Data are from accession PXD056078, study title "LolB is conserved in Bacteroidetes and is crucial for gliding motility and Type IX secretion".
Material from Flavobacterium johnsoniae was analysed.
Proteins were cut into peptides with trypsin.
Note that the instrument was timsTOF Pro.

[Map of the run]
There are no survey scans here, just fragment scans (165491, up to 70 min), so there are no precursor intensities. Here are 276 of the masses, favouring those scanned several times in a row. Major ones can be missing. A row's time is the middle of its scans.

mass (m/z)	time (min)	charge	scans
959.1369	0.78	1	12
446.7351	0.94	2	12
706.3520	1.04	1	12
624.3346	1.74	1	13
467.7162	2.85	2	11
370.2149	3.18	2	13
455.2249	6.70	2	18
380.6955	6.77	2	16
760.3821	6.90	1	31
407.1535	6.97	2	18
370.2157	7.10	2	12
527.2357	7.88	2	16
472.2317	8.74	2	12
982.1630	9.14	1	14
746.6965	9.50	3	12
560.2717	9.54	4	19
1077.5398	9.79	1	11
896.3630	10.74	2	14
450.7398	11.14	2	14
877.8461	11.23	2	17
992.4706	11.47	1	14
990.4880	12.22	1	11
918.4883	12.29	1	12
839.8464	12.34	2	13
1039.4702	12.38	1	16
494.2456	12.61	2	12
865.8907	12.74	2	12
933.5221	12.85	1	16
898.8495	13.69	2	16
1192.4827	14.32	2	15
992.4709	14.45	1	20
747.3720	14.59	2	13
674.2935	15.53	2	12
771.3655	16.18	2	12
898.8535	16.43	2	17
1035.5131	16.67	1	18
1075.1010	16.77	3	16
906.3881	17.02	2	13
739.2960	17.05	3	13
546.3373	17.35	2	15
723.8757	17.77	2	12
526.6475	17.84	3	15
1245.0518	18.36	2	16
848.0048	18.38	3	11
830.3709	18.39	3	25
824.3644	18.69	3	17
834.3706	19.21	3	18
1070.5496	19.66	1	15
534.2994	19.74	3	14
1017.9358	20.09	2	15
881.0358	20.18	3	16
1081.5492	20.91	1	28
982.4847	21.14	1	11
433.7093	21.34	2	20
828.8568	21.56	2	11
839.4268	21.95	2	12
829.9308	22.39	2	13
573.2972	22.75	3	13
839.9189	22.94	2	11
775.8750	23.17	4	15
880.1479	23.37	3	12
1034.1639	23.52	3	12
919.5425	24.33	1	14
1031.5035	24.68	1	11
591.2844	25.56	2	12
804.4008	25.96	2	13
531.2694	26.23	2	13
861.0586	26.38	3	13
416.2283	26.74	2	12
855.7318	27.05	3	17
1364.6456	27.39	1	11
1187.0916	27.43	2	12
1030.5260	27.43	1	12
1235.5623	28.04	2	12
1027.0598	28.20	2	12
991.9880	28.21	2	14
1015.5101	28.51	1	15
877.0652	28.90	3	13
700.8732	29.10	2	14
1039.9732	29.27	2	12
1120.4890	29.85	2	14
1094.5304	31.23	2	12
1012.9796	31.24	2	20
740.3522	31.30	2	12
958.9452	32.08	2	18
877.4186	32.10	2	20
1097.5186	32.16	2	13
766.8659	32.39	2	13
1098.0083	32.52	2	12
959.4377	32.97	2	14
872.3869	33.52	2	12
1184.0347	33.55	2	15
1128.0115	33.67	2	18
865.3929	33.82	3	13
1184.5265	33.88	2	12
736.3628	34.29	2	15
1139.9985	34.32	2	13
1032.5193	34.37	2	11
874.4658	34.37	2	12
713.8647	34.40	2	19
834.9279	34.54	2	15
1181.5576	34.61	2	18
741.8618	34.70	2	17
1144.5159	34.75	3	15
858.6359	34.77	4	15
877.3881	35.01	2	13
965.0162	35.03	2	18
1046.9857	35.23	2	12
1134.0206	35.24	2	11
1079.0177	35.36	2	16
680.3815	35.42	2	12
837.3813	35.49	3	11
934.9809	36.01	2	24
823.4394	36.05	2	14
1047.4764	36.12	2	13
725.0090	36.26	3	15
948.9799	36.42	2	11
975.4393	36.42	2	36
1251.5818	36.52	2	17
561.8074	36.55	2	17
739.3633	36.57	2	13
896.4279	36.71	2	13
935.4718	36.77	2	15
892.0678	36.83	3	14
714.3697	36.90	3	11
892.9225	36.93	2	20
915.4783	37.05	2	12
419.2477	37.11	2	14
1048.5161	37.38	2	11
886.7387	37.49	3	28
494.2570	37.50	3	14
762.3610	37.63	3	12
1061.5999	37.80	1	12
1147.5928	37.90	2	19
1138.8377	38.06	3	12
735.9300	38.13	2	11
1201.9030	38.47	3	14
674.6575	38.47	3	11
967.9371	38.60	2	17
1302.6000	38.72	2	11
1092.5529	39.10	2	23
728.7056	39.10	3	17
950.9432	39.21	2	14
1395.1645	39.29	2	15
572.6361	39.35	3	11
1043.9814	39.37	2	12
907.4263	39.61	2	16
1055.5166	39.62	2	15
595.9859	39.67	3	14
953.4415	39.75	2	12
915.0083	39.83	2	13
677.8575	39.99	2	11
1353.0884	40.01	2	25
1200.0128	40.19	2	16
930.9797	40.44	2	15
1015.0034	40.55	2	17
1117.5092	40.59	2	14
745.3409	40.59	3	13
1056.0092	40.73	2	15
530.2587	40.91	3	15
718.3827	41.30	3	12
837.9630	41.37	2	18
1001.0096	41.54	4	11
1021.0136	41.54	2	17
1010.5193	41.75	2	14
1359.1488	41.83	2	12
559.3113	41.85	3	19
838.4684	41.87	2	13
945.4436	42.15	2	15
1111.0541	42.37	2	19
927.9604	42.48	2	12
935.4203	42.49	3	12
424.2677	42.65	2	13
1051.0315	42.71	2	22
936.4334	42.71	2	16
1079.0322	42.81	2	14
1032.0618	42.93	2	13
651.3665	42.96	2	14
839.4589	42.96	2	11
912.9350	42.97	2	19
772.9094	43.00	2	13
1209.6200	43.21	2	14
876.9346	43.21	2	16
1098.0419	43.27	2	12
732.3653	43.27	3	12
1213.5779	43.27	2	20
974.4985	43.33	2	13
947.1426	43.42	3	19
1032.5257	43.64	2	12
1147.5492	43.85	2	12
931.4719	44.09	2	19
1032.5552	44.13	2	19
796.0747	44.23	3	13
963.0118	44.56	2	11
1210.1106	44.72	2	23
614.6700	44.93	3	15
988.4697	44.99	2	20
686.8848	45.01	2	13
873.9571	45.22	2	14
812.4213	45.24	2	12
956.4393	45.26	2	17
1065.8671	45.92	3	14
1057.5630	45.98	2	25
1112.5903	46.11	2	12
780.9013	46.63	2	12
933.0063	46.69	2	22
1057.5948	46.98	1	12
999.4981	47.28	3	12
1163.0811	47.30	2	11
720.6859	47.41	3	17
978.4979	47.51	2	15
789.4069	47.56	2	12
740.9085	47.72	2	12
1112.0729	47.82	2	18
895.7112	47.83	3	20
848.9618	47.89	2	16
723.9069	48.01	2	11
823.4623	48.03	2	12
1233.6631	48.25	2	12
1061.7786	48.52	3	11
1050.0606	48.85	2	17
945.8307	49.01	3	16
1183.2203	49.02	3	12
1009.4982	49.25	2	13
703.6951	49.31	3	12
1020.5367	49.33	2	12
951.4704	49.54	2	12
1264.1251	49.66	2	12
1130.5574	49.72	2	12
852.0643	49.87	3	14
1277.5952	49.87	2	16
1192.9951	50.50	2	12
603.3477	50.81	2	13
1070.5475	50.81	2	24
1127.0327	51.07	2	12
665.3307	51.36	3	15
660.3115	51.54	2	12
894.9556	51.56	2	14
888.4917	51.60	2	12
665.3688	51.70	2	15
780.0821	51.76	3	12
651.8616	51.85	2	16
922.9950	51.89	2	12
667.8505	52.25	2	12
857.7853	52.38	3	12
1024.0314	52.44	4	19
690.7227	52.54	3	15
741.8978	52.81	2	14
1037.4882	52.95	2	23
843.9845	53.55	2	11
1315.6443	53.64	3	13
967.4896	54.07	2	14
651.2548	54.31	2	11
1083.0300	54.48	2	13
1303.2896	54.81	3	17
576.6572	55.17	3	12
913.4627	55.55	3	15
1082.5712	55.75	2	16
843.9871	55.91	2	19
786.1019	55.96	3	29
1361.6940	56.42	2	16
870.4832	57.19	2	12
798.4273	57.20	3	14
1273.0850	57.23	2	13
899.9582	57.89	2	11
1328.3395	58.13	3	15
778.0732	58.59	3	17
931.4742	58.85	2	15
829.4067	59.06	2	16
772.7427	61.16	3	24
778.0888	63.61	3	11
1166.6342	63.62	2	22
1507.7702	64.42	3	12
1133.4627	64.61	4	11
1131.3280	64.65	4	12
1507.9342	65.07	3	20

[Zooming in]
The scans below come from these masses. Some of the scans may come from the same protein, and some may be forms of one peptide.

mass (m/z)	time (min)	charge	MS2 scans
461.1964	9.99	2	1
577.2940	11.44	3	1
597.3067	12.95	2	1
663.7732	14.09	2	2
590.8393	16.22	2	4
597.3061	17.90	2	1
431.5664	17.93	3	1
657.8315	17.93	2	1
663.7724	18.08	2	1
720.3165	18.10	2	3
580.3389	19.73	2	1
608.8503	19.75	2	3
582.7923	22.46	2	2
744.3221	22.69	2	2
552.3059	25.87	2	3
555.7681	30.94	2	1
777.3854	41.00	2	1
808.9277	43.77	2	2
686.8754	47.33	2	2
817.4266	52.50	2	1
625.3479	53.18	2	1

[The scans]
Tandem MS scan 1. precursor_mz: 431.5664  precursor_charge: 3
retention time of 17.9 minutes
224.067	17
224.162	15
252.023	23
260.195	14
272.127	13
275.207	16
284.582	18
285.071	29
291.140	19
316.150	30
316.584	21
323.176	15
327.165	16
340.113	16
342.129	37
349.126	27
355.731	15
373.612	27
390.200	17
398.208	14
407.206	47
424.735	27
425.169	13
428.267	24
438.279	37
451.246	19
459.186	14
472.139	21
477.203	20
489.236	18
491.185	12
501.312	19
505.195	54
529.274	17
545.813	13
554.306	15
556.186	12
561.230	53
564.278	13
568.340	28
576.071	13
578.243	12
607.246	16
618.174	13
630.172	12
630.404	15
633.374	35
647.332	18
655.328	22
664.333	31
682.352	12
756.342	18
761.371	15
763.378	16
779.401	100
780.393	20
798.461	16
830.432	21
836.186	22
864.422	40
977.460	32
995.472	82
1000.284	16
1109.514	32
Ion assignments: y2 +KK (275.207), y3 +Y (438.279), y5 +ED (682.352), y6 +P (779.401), y6^2+ (390.200), y8 +DT (995.472), y5-18 (664.333), y6-18 (761.371), y8-18 (977.460), y8-18^2+ (489.236), VDT internal (316.150), PED internal (342.129), PEDY internal (505.195)
Rank 1: VVVDTPEDYKK (confidence 0.95)
Protein: cytochrome-c oxidase (SAMN05444388_101275, A0A1M6RCL9)

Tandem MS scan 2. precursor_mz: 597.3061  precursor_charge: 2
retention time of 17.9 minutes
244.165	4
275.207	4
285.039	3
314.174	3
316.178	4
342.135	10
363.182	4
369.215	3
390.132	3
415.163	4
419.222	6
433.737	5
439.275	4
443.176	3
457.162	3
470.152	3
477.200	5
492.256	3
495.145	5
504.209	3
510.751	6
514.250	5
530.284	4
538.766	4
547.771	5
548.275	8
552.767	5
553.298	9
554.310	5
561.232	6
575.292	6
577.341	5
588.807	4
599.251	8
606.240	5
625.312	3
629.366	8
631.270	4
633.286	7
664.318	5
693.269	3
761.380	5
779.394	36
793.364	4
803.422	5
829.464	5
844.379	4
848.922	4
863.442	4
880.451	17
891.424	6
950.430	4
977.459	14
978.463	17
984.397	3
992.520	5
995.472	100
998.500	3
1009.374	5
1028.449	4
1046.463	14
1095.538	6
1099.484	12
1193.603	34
Against scan 1, this peptide measures about 99.08 Da lighter. Shared peaks include scan 1's y2, y6 and y8.
Ion assignments: y2 +KK (275.207), y4 +DY (553.298), y6 +PE (779.394), y7 +T (880.451), y8 +D (995.472), y9^2+ +V (547.771), b3 +VVD (314.174), y5-18 (664.318), y6-18 (761.380), y8-18 (977.459), y9-18^2+ (538.766), p (1193.603), DTPE internal (443.176), PEDYK internal (633.286)
Rank 1: VVDTPEDYKK (confidence 0.99)
Protein: cytochrome-c oxidase (SAMN05444388_101275, A0A1M6RCL9)

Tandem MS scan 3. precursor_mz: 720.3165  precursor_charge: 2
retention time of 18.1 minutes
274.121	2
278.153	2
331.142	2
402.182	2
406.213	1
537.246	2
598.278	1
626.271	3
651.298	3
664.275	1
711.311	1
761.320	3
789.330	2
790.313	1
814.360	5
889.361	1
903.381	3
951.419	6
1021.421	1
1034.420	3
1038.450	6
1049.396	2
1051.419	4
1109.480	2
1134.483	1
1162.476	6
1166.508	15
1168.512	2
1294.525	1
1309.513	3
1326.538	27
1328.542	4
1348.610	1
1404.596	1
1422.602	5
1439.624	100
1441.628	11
Ion assignments: y2 +MK (278.153), y3 +Q (406.213), y4 +M (537.246), y5 +N (651.298), y6 +Y (814.360), y7 +H (951.419), y8 +S (1038.450), y9 +A (1109.480), y10 +G (1166.508), y11 +C(cam) (1326.538), b2 +IC(cam) (274.121), b3 +G (331.142), b4 +A (402.182), b6 +SH (626.271), b7 +Y (789.330), b8 +N (903.381), b9 +M (1034.420), b10 +Q (1162.476), y8-17 (1021.421), y11-17 (1309.513), a6 (598.278), a10 (1134.483), p-18^2+ (711.311), p (1439.624)
Rank 1: IC(cam)GASHYNMQMK (confidence 0.99)
Protein: cytochrome-c oxidase (SAMN05444388_101275, A0A1M6RCL9)

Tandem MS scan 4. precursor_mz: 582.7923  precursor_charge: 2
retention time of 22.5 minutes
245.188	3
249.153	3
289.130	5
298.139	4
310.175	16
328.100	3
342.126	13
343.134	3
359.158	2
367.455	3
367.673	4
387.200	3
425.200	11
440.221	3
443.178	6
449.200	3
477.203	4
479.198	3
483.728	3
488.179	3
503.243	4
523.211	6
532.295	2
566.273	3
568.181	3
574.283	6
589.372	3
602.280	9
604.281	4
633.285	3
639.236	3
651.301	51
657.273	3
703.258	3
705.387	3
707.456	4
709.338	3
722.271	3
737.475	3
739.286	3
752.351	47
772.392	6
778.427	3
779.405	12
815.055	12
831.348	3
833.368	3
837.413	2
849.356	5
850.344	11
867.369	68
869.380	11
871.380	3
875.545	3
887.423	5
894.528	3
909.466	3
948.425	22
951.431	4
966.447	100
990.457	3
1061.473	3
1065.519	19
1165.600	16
Compared with scan 1, this peptide measures about 128.11 Da lighter. Moved by the same mass: scan 1's y3 to 310.175 (y2 here), y6 to 651.301 (y5 here), y8 to 867.369 (y7 here).
Ion assignments: y2 +YK (310.175), y3 +D (425.200), y5 +PE (651.301), y6 +T (752.351), y7 +D (867.369), y8 +V (966.447), y8^2+ (483.728), y9 +V (1065.519), y5-18 (633.285), y6-18^2+ (367.673), y7-18 (849.356), y7-17 (850.344), y8-18 (948.425), b8-18 (837.413), p-17^2+ (574.283), DTPE internal (443.178)
Rank 1: VVVDTPEDYK (confidence 0.99)
Protein: cytochrome-c oxidase (SAMN05444388_101275, A0A1M6RCL9)

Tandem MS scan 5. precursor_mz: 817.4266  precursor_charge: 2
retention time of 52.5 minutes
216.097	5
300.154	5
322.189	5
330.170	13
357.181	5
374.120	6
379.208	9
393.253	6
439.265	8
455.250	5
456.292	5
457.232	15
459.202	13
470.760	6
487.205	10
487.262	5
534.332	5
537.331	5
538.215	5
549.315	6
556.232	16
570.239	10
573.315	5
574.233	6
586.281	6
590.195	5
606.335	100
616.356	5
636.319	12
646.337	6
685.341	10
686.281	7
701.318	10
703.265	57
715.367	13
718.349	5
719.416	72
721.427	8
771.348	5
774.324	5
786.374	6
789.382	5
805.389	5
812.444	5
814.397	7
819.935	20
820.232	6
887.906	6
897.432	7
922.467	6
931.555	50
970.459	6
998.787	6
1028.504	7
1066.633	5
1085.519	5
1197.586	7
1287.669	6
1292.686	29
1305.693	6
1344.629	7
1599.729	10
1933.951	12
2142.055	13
Ion assignments: y2 +FR (322.189), y3 +G (379.208), y5 +GI (549.315), y6 +G (606.335), y7 +I (719.416), y9 +LV (931.555), b3 +DTI (330.170), b4 +E (459.202), b5 +D (574.233), b6 +E (703.265), b9 +LVI (1028.504), b10 +G (1085.519), y12-17 (1287.669), b5-18 (556.232), b8-18 (897.432), EDE internal (374.120), IEDE internal (487.205)
Rank 1: DTIEDELVIGGIGFR (confidence 0.99)
Protein: tRNA modification GTPase MnmE (mnmE, A5FGE0)

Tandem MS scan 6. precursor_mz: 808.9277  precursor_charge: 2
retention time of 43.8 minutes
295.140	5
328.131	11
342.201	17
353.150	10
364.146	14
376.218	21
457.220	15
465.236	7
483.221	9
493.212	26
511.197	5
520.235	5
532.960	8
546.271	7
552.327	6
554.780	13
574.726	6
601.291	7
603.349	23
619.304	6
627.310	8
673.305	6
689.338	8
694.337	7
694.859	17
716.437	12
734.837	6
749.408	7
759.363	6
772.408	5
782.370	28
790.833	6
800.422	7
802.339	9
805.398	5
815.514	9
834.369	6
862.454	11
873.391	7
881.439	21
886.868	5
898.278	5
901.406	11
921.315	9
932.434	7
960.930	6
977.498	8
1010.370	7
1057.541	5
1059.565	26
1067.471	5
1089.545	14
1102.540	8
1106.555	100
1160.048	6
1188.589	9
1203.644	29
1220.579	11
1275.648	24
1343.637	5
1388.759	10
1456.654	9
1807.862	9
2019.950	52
Ion assignments: y3 +TQK (376.218), y5 +NI (603.349), y6 +L (716.437), y7 +V (815.514), y9 +DE (1059.565), y10 +E (1188.589), y11 +S (1275.648), y12^2+ +L (694.859), b3 +DIL (342.201), b6 +SED (673.305), b7 +E (802.339), b8 +V (901.406), p-17^2+ (800.422)
Rank 1: DILSEDEVLNITQK (confidence 0.99)
Protein: tRNA modification GTPase MnmE (mnmE, A5FGE0)

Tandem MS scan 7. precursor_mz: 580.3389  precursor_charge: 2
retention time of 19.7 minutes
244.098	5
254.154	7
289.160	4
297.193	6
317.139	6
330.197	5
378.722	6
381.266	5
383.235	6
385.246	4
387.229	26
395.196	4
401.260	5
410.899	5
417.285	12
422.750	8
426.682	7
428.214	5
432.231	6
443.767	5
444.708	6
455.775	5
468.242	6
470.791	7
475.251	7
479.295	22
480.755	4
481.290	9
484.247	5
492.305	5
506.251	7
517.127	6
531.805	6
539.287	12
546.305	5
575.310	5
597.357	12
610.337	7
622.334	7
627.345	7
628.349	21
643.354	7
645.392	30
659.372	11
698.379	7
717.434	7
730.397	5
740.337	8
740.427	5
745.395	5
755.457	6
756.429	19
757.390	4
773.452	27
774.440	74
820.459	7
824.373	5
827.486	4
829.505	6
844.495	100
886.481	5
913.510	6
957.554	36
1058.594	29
Ion assignments: y4 (417.285), y6 +DI (645.392), y7 +Q (773.452), y8 +A (844.495), y8^2+ (422.750), y9 +L (957.554), y9^2+ (479.295), b4 (387.229), y7-18 (755.457), y7-17 (756.429), y7-17^2+ (378.722), LAQD internal (428.214)
Rank 1: TTLAQDIKAAK (confidence 0.99)
Protein: cytochrome-c oxidase (SAMN05444388_101275, A0A1M6RCL9)

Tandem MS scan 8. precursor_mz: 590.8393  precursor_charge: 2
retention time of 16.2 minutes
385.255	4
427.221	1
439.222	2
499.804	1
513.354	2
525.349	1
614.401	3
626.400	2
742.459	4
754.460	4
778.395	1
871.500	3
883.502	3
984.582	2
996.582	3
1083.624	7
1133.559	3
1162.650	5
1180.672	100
Ion assignments: no assignments
Rank 1: unknown

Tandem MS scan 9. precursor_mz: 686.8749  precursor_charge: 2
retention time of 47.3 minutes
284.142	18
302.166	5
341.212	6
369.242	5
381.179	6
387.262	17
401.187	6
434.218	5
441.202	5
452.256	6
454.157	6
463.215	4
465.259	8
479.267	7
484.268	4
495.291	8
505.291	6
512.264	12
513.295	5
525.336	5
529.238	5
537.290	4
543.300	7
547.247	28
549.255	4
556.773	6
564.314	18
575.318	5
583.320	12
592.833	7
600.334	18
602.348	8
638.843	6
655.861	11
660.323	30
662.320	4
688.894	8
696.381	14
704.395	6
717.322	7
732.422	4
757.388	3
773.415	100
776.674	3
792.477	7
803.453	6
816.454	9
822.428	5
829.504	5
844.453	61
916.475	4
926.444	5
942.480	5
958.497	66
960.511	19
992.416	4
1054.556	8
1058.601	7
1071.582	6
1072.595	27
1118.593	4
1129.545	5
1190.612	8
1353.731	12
Ion assignments: y4 (547.247), y5 +L (660.323), y6 +L (773.415), y7 +A (844.453), y8 +N (958.497), y9 +L (1071.582), y10^2+ +L (592.833), b3 +STL (302.166), b6 +LNA (600.334), y4-18 (529.238), y9-17 (1054.556), b5-17 (512.264)
Rank 1: STLLNALLNEER (confidence 0.99)
Protein: tRNA modification GTPase MnmE (mnmE, A5FGE0)

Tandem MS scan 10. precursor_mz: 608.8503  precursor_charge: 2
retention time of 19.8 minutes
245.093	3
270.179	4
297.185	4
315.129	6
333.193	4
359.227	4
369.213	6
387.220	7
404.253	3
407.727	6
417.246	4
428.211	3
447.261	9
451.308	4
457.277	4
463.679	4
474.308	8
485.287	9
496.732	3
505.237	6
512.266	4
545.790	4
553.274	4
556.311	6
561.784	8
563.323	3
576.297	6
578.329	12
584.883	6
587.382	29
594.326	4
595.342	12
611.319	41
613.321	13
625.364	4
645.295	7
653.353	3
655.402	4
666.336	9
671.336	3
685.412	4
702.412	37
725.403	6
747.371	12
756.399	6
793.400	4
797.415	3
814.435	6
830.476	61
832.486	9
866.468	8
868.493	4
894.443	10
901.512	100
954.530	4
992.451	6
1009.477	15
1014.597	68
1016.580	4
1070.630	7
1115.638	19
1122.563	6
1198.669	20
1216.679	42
Relative to scan 7, this peptide measures about 57.02 Da heavier. Recurring here: that scan's b4. Shifted by that mass: scan 7's y4 to 474.308, y6 to 702.412, y7 to 830.476, y8 to 901.512, y9 to 1014.597.
Ion assignments: y4 (474.308), y5 +I (587.382), y6 +D (702.412), y7 +Q (830.476), y8 +A (901.512), y9 +L (1014.597), y10 +T (1115.638), b4 (387.220), y4-17 (457.277), b4-18 (369.213), a4 (359.227), AQD internal (315.129), LAQD internal (428.211)
Rank 1: TTLAQDIK(cam)AAK (confidence 0.70)
Protein: cytochrome-c oxidase (SAMN05444388_101275, A0A1M6RCL9), if the peptide is right

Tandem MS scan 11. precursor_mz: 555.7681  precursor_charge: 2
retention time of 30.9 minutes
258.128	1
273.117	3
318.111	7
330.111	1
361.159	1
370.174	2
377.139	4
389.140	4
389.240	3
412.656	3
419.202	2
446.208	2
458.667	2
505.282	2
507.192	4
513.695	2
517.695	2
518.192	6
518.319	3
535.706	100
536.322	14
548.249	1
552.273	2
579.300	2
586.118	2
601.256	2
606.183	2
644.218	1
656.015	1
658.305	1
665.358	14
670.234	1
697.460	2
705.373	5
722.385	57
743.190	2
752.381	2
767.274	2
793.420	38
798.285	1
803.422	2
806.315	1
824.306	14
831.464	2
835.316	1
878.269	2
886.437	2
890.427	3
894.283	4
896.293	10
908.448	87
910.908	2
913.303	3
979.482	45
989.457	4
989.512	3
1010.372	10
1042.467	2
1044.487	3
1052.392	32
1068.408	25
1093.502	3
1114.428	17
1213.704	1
Ion assignments: y4 (536.322), y5 +E (665.358), y6 +G (722.385), y7 +A (793.420), y8 +D (908.448), y9 +A (979.482), b3 +MAD (318.111), y8-18 (890.427), y8-17^2+ (446.208)
Rank 1: MADAGEFTLR (confidence 0.99)
Protein: tRNA modification GTPase MnmE (mnmE, A5FGE0)

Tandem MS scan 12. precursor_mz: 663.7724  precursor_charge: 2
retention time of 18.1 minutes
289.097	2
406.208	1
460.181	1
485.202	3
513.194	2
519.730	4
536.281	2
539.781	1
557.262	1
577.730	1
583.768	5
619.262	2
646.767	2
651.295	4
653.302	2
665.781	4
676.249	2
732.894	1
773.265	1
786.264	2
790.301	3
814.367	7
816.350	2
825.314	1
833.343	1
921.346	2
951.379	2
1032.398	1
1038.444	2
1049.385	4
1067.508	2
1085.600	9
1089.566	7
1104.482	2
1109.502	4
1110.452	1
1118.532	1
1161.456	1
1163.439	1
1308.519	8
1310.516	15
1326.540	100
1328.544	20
Against scan 3, the neutral mass is about 113.09 Da lighter. The peaks in common include that scan's y3, y5, y6, y8 and y9. Moved by the same mass: that scan's b4 to 289.097 (b3 here), b6 to 513.194 (b5 here), b7 to 676.249 (b6 here), b8 to 790.301 (b7 here), b9 to 921.346 (b8 here).
Ion assignments: y3 +QMK (406.208), y5 +NM (651.295), y6 +Y (814.367), y8 +SH (1038.444), y8^2+ (519.730), y9 +A (1109.502), y10^2+ +G (583.768), b3 +C(cam)GA (289.097), b5 +SH (513.194), b6 +Y (676.249), b7 +N (790.301), b8 +M (921.346), b9 +Q (1049.385), b7-17 (773.265), p (1326.540)
Rank 1: C(cam)GASHYNMQMK (confidence 0.99)
Protein: cytochrome-c oxidase (SAMN05444388_101275, A0A1M6RCL9)

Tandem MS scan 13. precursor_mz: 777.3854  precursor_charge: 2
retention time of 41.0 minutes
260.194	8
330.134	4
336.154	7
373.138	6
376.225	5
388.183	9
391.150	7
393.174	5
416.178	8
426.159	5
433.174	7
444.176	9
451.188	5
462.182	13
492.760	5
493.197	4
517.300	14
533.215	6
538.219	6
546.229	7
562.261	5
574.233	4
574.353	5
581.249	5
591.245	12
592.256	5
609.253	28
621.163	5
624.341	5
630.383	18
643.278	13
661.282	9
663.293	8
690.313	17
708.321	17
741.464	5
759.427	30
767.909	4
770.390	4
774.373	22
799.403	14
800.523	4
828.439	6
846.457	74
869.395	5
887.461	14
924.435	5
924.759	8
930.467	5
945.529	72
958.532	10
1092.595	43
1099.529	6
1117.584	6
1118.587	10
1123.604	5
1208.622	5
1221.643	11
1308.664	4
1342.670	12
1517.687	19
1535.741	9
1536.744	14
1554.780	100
Ion assignments: y2 +IK (260.194), y4 +EQ (517.300), y5 +I (630.383), y6 +E (759.427), y7 +S (846.457), y8 +V (945.529), y9 +F (1092.595), y10 +E (1221.643), y11 +S (1308.664), b5 (462.182), b6 +F (609.253), b7 +V (708.321), y7-18 (828.439), b5-18 (444.176), b6-18 (591.245), b7-18 (690.313)
Rank 1: ASSSEFVSEIEQIK (confidence 0.99)
Protein: tRNA modification GTPase MnmE (mnmE, A5FGE0)

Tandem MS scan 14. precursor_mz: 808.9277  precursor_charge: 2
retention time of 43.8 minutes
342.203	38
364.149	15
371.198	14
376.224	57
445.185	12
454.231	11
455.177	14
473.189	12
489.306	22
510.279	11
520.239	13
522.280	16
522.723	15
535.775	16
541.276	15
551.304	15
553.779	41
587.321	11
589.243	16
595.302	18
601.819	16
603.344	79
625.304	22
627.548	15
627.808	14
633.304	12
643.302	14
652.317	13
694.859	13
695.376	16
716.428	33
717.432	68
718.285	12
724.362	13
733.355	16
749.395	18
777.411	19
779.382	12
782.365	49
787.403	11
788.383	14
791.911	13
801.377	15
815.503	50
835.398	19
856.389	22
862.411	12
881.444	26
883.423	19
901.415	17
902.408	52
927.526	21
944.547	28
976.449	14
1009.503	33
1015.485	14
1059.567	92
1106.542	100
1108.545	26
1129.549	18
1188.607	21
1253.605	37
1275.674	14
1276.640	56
Same precursor as scan 6 and at about the same time. Shared peaks include that scan's b8, y3, y5, y6, y7, y9, y10 and y12^2+.
Ion assignments: y3 +TQK (376.224), y4 +I (489.306), y5 +N (603.344), y6 +L (716.428), y7 +V (815.503), y8 +E (944.547), y9 +D (1059.567), y10 +E (1188.607), y12^2+ +LS (694.859), b3 +DIL (342.203), b8 (901.415), y8-17 (927.526), EDEV internal (473.189)
Rank 1: DILSEDEVLNITQK (confidence 0.99)
Protein: tRNA modification GTPase MnmE (mnmE, A5FGE0)

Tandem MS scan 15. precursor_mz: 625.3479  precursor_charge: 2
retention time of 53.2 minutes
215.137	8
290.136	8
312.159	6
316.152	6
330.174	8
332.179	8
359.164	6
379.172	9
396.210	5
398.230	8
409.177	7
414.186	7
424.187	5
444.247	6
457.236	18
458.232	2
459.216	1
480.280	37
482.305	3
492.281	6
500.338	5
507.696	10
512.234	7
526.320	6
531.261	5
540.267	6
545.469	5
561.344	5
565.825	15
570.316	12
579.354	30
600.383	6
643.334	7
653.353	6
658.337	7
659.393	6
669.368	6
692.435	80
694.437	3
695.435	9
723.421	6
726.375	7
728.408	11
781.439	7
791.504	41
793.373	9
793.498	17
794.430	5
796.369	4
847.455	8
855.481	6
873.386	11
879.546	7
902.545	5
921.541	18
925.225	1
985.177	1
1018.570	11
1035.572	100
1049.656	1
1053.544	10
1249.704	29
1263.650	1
Ion assignments: y4 (480.280), y5 +V (579.354), y6 +L (692.435), y7 +V (791.504), y9 +DE (1035.572), b2 +TL (215.137), b4 +DE (459.216), y5-18 (561.344), y8-18 (902.545), y10-18^2+ (565.825), b3-18 (312.159), b5-18 (540.267), b6-18 (653.353), p (1249.704)
Rank 1: TLDEVLVSVFK (confidence 0.90)
Protein: tRNA modification GTPase MnmE (mnmE, A5FGE0)

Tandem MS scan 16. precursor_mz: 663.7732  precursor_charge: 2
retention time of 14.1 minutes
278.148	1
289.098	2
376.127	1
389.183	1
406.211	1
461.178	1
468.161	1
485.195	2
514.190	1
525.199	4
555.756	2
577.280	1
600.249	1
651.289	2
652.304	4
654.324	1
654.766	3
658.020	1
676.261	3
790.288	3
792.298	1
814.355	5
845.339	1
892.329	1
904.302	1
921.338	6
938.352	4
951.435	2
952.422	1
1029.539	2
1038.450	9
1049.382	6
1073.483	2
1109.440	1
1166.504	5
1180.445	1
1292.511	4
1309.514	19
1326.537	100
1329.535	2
Same precursor as scan 12, but 4 min earlier. Recurring here: that scan's b6, b7, b8, b9, y3, y5, y6 and y8.
Ion assignments: y2 +MK (278.148), y3 +Q (406.211), y5 +NM (651.289), y6 +Y (814.355), y7 +H (951.435), y8 +S (1038.450), y10 +GA (1166.504), b3 +C(cam)GA (289.098), b4 +S (376.127), b6 +HY (676.261), b7 +N (790.288), b8 +M (921.338), b8^2+ (461.178), b9 +Q (1049.382), b9^2+ (525.199), b10 +M (1180.445), y3-17 (389.183), b8-17 (904.302), p-18^2+ (654.766), p (1326.537)
Rank 1: C(cam)GASHYNMQMK (confidence 0.99)
Protein: cytochrome-c oxidase (SAMN05444388_101275, A0A1M6RCL9)

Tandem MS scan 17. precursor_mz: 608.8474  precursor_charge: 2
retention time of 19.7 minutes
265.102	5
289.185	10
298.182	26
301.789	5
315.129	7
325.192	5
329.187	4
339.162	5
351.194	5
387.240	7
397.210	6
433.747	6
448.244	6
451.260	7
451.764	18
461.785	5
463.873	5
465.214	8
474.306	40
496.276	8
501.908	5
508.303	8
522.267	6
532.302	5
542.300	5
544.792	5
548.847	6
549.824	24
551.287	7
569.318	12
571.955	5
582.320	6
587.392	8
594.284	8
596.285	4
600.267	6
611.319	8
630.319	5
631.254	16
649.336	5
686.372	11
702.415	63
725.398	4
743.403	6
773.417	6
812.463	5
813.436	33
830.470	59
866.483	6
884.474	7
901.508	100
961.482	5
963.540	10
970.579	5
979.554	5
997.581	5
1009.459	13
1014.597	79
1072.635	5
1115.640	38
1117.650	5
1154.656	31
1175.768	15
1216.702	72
Compared with scan 7, this peptide measures about 57.02 Da heavier. Moved by the same mass, divided by the ion's charge: scan 7's y4 to 474.306, y6 to 702.415, y7 to 830.470, y8 to 901.508, y8^2+ to 451.260.
Ion assignments: y3 +AAK (289.185), y4 +K(cam) (474.306), y5 +I (587.392), y6 +D (702.415), y7 +Q (830.470), y8 +A (901.508), y8^2+ (451.260), y9 +L (1014.597), y10 +T (1115.640), b6 (630.319), b7 +I (743.403), y7-18 (812.463), y7-17 (813.436), y8-17 (884.474), y9-17 (997.581), b3-18 (298.182), AQD internal (315.129)
Rank 1: TTLAQDIK(cam)AAK (confidence 0.85)
Protein: cytochrome-c oxidase (SAMN05444388_101275, A0A1M6RCL9)

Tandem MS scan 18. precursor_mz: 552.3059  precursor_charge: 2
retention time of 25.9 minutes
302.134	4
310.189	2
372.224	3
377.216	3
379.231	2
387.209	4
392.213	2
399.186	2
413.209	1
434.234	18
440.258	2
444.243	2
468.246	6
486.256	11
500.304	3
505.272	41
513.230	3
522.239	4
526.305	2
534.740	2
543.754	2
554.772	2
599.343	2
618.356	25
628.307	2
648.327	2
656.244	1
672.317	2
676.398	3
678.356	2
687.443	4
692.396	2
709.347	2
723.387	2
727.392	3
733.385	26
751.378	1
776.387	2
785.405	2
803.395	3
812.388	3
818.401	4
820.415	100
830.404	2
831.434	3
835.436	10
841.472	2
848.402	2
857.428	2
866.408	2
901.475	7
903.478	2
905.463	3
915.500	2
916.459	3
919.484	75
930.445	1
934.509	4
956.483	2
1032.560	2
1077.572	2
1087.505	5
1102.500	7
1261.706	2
Ion assignments: y3 +TTR (377.216), y4 +G (434.234), y5 +A (505.272), y6 +I (618.356), y7 +D (733.385), y8 +S (820.415), y9 +V (919.484), y10 +I (1032.560), b5 (486.256), b6 +I (599.343), b8 +AG (727.392), y8-17 (803.395), y9-18 (901.475), b5-18 (468.246), VSD internal (302.134)
Rank 1: AIVSDIAGTTR (confidence 0.99)
Protein: tRNA modification GTPase MnmE (mnmE, A5FGE0)

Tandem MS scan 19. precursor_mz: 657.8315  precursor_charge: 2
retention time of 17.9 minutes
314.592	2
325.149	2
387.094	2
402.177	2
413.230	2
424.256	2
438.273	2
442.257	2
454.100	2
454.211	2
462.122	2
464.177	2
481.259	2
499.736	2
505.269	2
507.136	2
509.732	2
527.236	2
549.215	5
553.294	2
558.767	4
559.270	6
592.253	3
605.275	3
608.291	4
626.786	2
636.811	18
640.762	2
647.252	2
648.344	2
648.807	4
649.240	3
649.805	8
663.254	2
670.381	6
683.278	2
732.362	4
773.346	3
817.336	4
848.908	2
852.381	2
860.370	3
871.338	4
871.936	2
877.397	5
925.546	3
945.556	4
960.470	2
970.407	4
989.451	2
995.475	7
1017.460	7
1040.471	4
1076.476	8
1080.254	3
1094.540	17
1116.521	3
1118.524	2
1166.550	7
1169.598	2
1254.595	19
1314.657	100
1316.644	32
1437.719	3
Ion assignments: y3 +YKK (438.273), y4 +D (553.294), y8 (1017.460), y9 +V (1116.521), y9^2+ (558.767), y10^2+ +V (608.291), b8 (877.397), b9 +Y (1040.471), p (1314.657)
Rank 1: VVVDTPEDYKK and a sodium ion in place of a proton (+21.982 Da), position not fixed by the fragments (confidence 0.40)
Protein: cytochrome-c oxidase (SAMN05444388_101275, A0A1M6RCL9), if the peptide is right

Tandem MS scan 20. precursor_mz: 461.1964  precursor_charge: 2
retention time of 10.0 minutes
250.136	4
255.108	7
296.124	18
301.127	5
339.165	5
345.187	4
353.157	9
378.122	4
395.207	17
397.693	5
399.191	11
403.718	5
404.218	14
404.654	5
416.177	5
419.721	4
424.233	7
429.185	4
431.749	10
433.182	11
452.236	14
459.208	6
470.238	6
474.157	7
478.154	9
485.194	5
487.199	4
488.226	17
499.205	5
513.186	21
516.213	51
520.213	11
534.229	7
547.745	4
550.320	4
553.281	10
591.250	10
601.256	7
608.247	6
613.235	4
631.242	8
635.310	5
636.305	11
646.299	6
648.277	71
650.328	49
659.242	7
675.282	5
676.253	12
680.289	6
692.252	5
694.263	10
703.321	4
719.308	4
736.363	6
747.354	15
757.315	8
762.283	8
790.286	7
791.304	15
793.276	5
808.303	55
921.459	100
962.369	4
Compared with scan 3, the neutral mass is about 518.24 Da lighter. Moved by the same mass: scan 3's y6 to 296.124 (y2 here), y7 to 433.182 (y3 here), y8 to 520.213 (y4 here), y9 to 591.250 (y5 here), y10 to 648.277 (y6 here).
Ion assignments: y2 +YN (296.124), y3 +H (433.182), y4 +S (520.213), y5 +A (591.250), y6 +G (648.277), y7 +C(cam) (808.303), y7^2+ (404.654), y6-17 (631.242), y7-18 (790.286), GASH internal (353.157)
Rank 1: IC(cam)GASHYN (confidence 0.99)
Protein: cytochrome-c oxidase (SAMN05444388_101275, A0A1M6RCL9)

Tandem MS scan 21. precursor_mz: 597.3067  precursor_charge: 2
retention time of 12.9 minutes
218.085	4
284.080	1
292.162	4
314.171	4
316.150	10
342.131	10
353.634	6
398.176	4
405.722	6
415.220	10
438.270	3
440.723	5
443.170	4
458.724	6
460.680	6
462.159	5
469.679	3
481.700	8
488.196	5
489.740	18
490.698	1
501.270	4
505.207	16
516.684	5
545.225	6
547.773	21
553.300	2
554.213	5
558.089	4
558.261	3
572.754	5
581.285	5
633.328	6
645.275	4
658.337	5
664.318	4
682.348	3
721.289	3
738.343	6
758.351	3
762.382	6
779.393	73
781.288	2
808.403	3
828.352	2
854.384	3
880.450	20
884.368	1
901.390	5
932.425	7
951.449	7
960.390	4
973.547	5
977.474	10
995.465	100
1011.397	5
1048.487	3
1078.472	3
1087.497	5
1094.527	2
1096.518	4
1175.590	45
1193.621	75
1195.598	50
Same precursor as scan 2, but 5 min earlier. The peaks in common include scan 2's b3, y4, y6, y7, y8 and y9^2+.
Ion assignments: y3 +YKK (438.270), y4 +D (553.300), y5 +E (682.348), y6 +P (779.393), y7 +T (880.450), y7^2+ (440.723), y8 +D (995.465), y9 +V (1094.527), y9^2+ (547.773), b3 +VVD (314.171), b4 +T (415.220), y5-18 (664.318), y8-18 (977.474), b7-18 (738.343), b8-18 (901.390), VDT internal (316.150), PED internal (342.131)
Rank 1: VVDTPEDYKK (confidence 0.99)
Protein: cytochrome-c oxidase (SAMN05444388_101275, A0A1M6RCL9)

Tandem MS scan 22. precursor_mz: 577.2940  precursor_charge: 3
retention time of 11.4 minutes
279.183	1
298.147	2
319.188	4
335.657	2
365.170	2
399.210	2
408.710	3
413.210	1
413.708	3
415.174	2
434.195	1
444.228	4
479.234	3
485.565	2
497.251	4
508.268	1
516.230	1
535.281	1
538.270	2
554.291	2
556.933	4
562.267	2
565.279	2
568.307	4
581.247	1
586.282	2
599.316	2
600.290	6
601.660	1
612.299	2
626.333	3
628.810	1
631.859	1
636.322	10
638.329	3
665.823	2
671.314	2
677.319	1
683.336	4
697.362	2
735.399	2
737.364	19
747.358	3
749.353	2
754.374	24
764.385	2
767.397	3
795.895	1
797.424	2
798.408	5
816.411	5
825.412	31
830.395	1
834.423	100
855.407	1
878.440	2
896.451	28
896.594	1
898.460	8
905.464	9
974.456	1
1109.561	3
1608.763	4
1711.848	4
Ion assignments: y5 (535.281), y6 +T (636.322), y7 +T (737.364), y8 +P (834.423), y9 +A (905.464), y14^2+ (665.823), b6 (568.307), b7 +E (697.362), b8 +G (754.374), b9 +A (825.412), b9^2+ (413.210), b10 +A (896.451), b11^2+ +P (497.251), y8-18 (816.411), y8-18^2+ (408.710), y9-18^2+ (444.228), b10-18 (878.440), PTTDT internal (516.230)
Rank 1: AAEKPAEGAAPTTDTTAK (confidence 0.99)
Protein: cytochrome-c oxidase (SAMN05444388_101275, A0A1M6RCL9)

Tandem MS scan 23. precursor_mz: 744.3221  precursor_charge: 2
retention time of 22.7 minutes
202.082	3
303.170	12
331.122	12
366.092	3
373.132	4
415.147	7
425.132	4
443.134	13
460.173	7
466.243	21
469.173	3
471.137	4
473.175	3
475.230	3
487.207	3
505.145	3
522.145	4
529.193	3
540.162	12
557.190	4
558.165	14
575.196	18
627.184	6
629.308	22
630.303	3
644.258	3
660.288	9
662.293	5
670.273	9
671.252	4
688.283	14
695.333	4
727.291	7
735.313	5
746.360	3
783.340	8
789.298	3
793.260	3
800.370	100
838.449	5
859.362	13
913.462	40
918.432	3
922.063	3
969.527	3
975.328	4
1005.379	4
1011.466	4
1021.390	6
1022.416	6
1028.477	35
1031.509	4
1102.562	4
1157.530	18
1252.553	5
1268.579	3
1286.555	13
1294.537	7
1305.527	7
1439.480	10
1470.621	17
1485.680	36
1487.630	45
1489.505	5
Ion assignments: y3 +YQR (466.243), y4 +Y (629.308), y6 +GN (800.370), y7 +L (913.462), y8 +D (1028.477), y9 +E (1157.530), y10 +E (1286.555), b2 +SN (202.082), b3 +E (331.122), b4 +E (460.173), b5 +D (575.196), b6 +L (688.283), b9 +GNY (1022.416), y6-17 (783.340), y8-17 (1011.466), y10-18 (1268.579), b4-17 (443.134), b5-18 (557.190), b5-17 (558.165), b6-18 (670.273), b6-17 (671.252), b7-18 (727.291), b9-17 (1005.379), a6 (660.288), p-18^2+ (735.313), EEDL internal (487.207)
Rank 1: SNEEDLGNYYQR (confidence 0.99)
Protein: Lipoprotein (SAMN05444388_10841, A0A1M5R7D8)

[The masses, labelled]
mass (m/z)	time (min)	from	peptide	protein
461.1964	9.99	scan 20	IC(cam)GASHYN	cytochrome-c oxidase (A0A1M6RCL9)
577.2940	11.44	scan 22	AAEKPAEGAAPTTDTTAK	cytochrome-c oxidase (A0A1M6RCL9)
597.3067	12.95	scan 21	VVDTPEDYKK	cytochrome-c oxidase (A0A1M6RCL9)
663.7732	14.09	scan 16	C(cam)GASHYNMQMK	cytochrome-c oxidase (A0A1M6RCL9)
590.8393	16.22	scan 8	unknown	-
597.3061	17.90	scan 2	VVDTPEDYKK	cytochrome-c oxidase (A0A1M6RCL9)
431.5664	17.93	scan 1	VVVDTPEDYKK	cytochrome-c oxidase (A0A1M6RCL9)
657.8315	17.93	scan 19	VVVDTPEDYKK and a sodium ion in place of a proton (+21.982 Da), position not fixed by the fragments (only a guess)	cytochrome-c oxidase (A0A1M6RCL9), if the peptide is right
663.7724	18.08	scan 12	C(cam)GASHYNMQMK	cytochrome-c oxidase (A0A1M6RCL9)
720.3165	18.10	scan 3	IC(cam)GASHYNMQMK	cytochrome-c oxidase (A0A1M6RCL9)
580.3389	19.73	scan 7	TTLAQDIKAAK	cytochrome-c oxidase (A0A1M6RCL9)
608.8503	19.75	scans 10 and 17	TTLAQDIK(cam)AAK	cytochrome-c oxidase (A0A1M6RCL9)
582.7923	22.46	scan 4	VVVDTPEDYK	cytochrome-c oxidase (A0A1M6RCL9)
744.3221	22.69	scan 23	SNEEDLGNYYQR	Lipoprotein (A0A1M5R7D8)
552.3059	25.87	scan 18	AIVSDIAGTTR	mnmE
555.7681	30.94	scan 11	MADAGEFTLR	mnmE
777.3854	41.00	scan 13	ASSSEFVSEIEQIK	mnmE
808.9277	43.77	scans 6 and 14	DILSEDEVLNITQK	mnmE
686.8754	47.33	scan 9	STLLNALLNEER	mnmE
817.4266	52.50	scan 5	DTIEDELVIGGIGFR	mnmE
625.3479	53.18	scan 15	TLDEVLVSVFK	mnmE

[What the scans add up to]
- Scans 1, 2, 3, 4, 7, 12, 16, 17, 20, 21 and 22: 8 peptides of cytochrome-c oxidase (SAMN05444388_101275, A0A1M6RCL9). These scans cover residues 318-340 and 346-374 of its 396 residues. Scans 10 and 19 may belong here too.
- Scans 5, 6, 9, 11, 13, 14, 15 and 18: 7 peptides of tRNA modification GTPase MnmE (mnmE, A5FGE0). These scans cover residues 64-74, 110-119, 235-272, 315-328 and 344-357 of its 466 residues.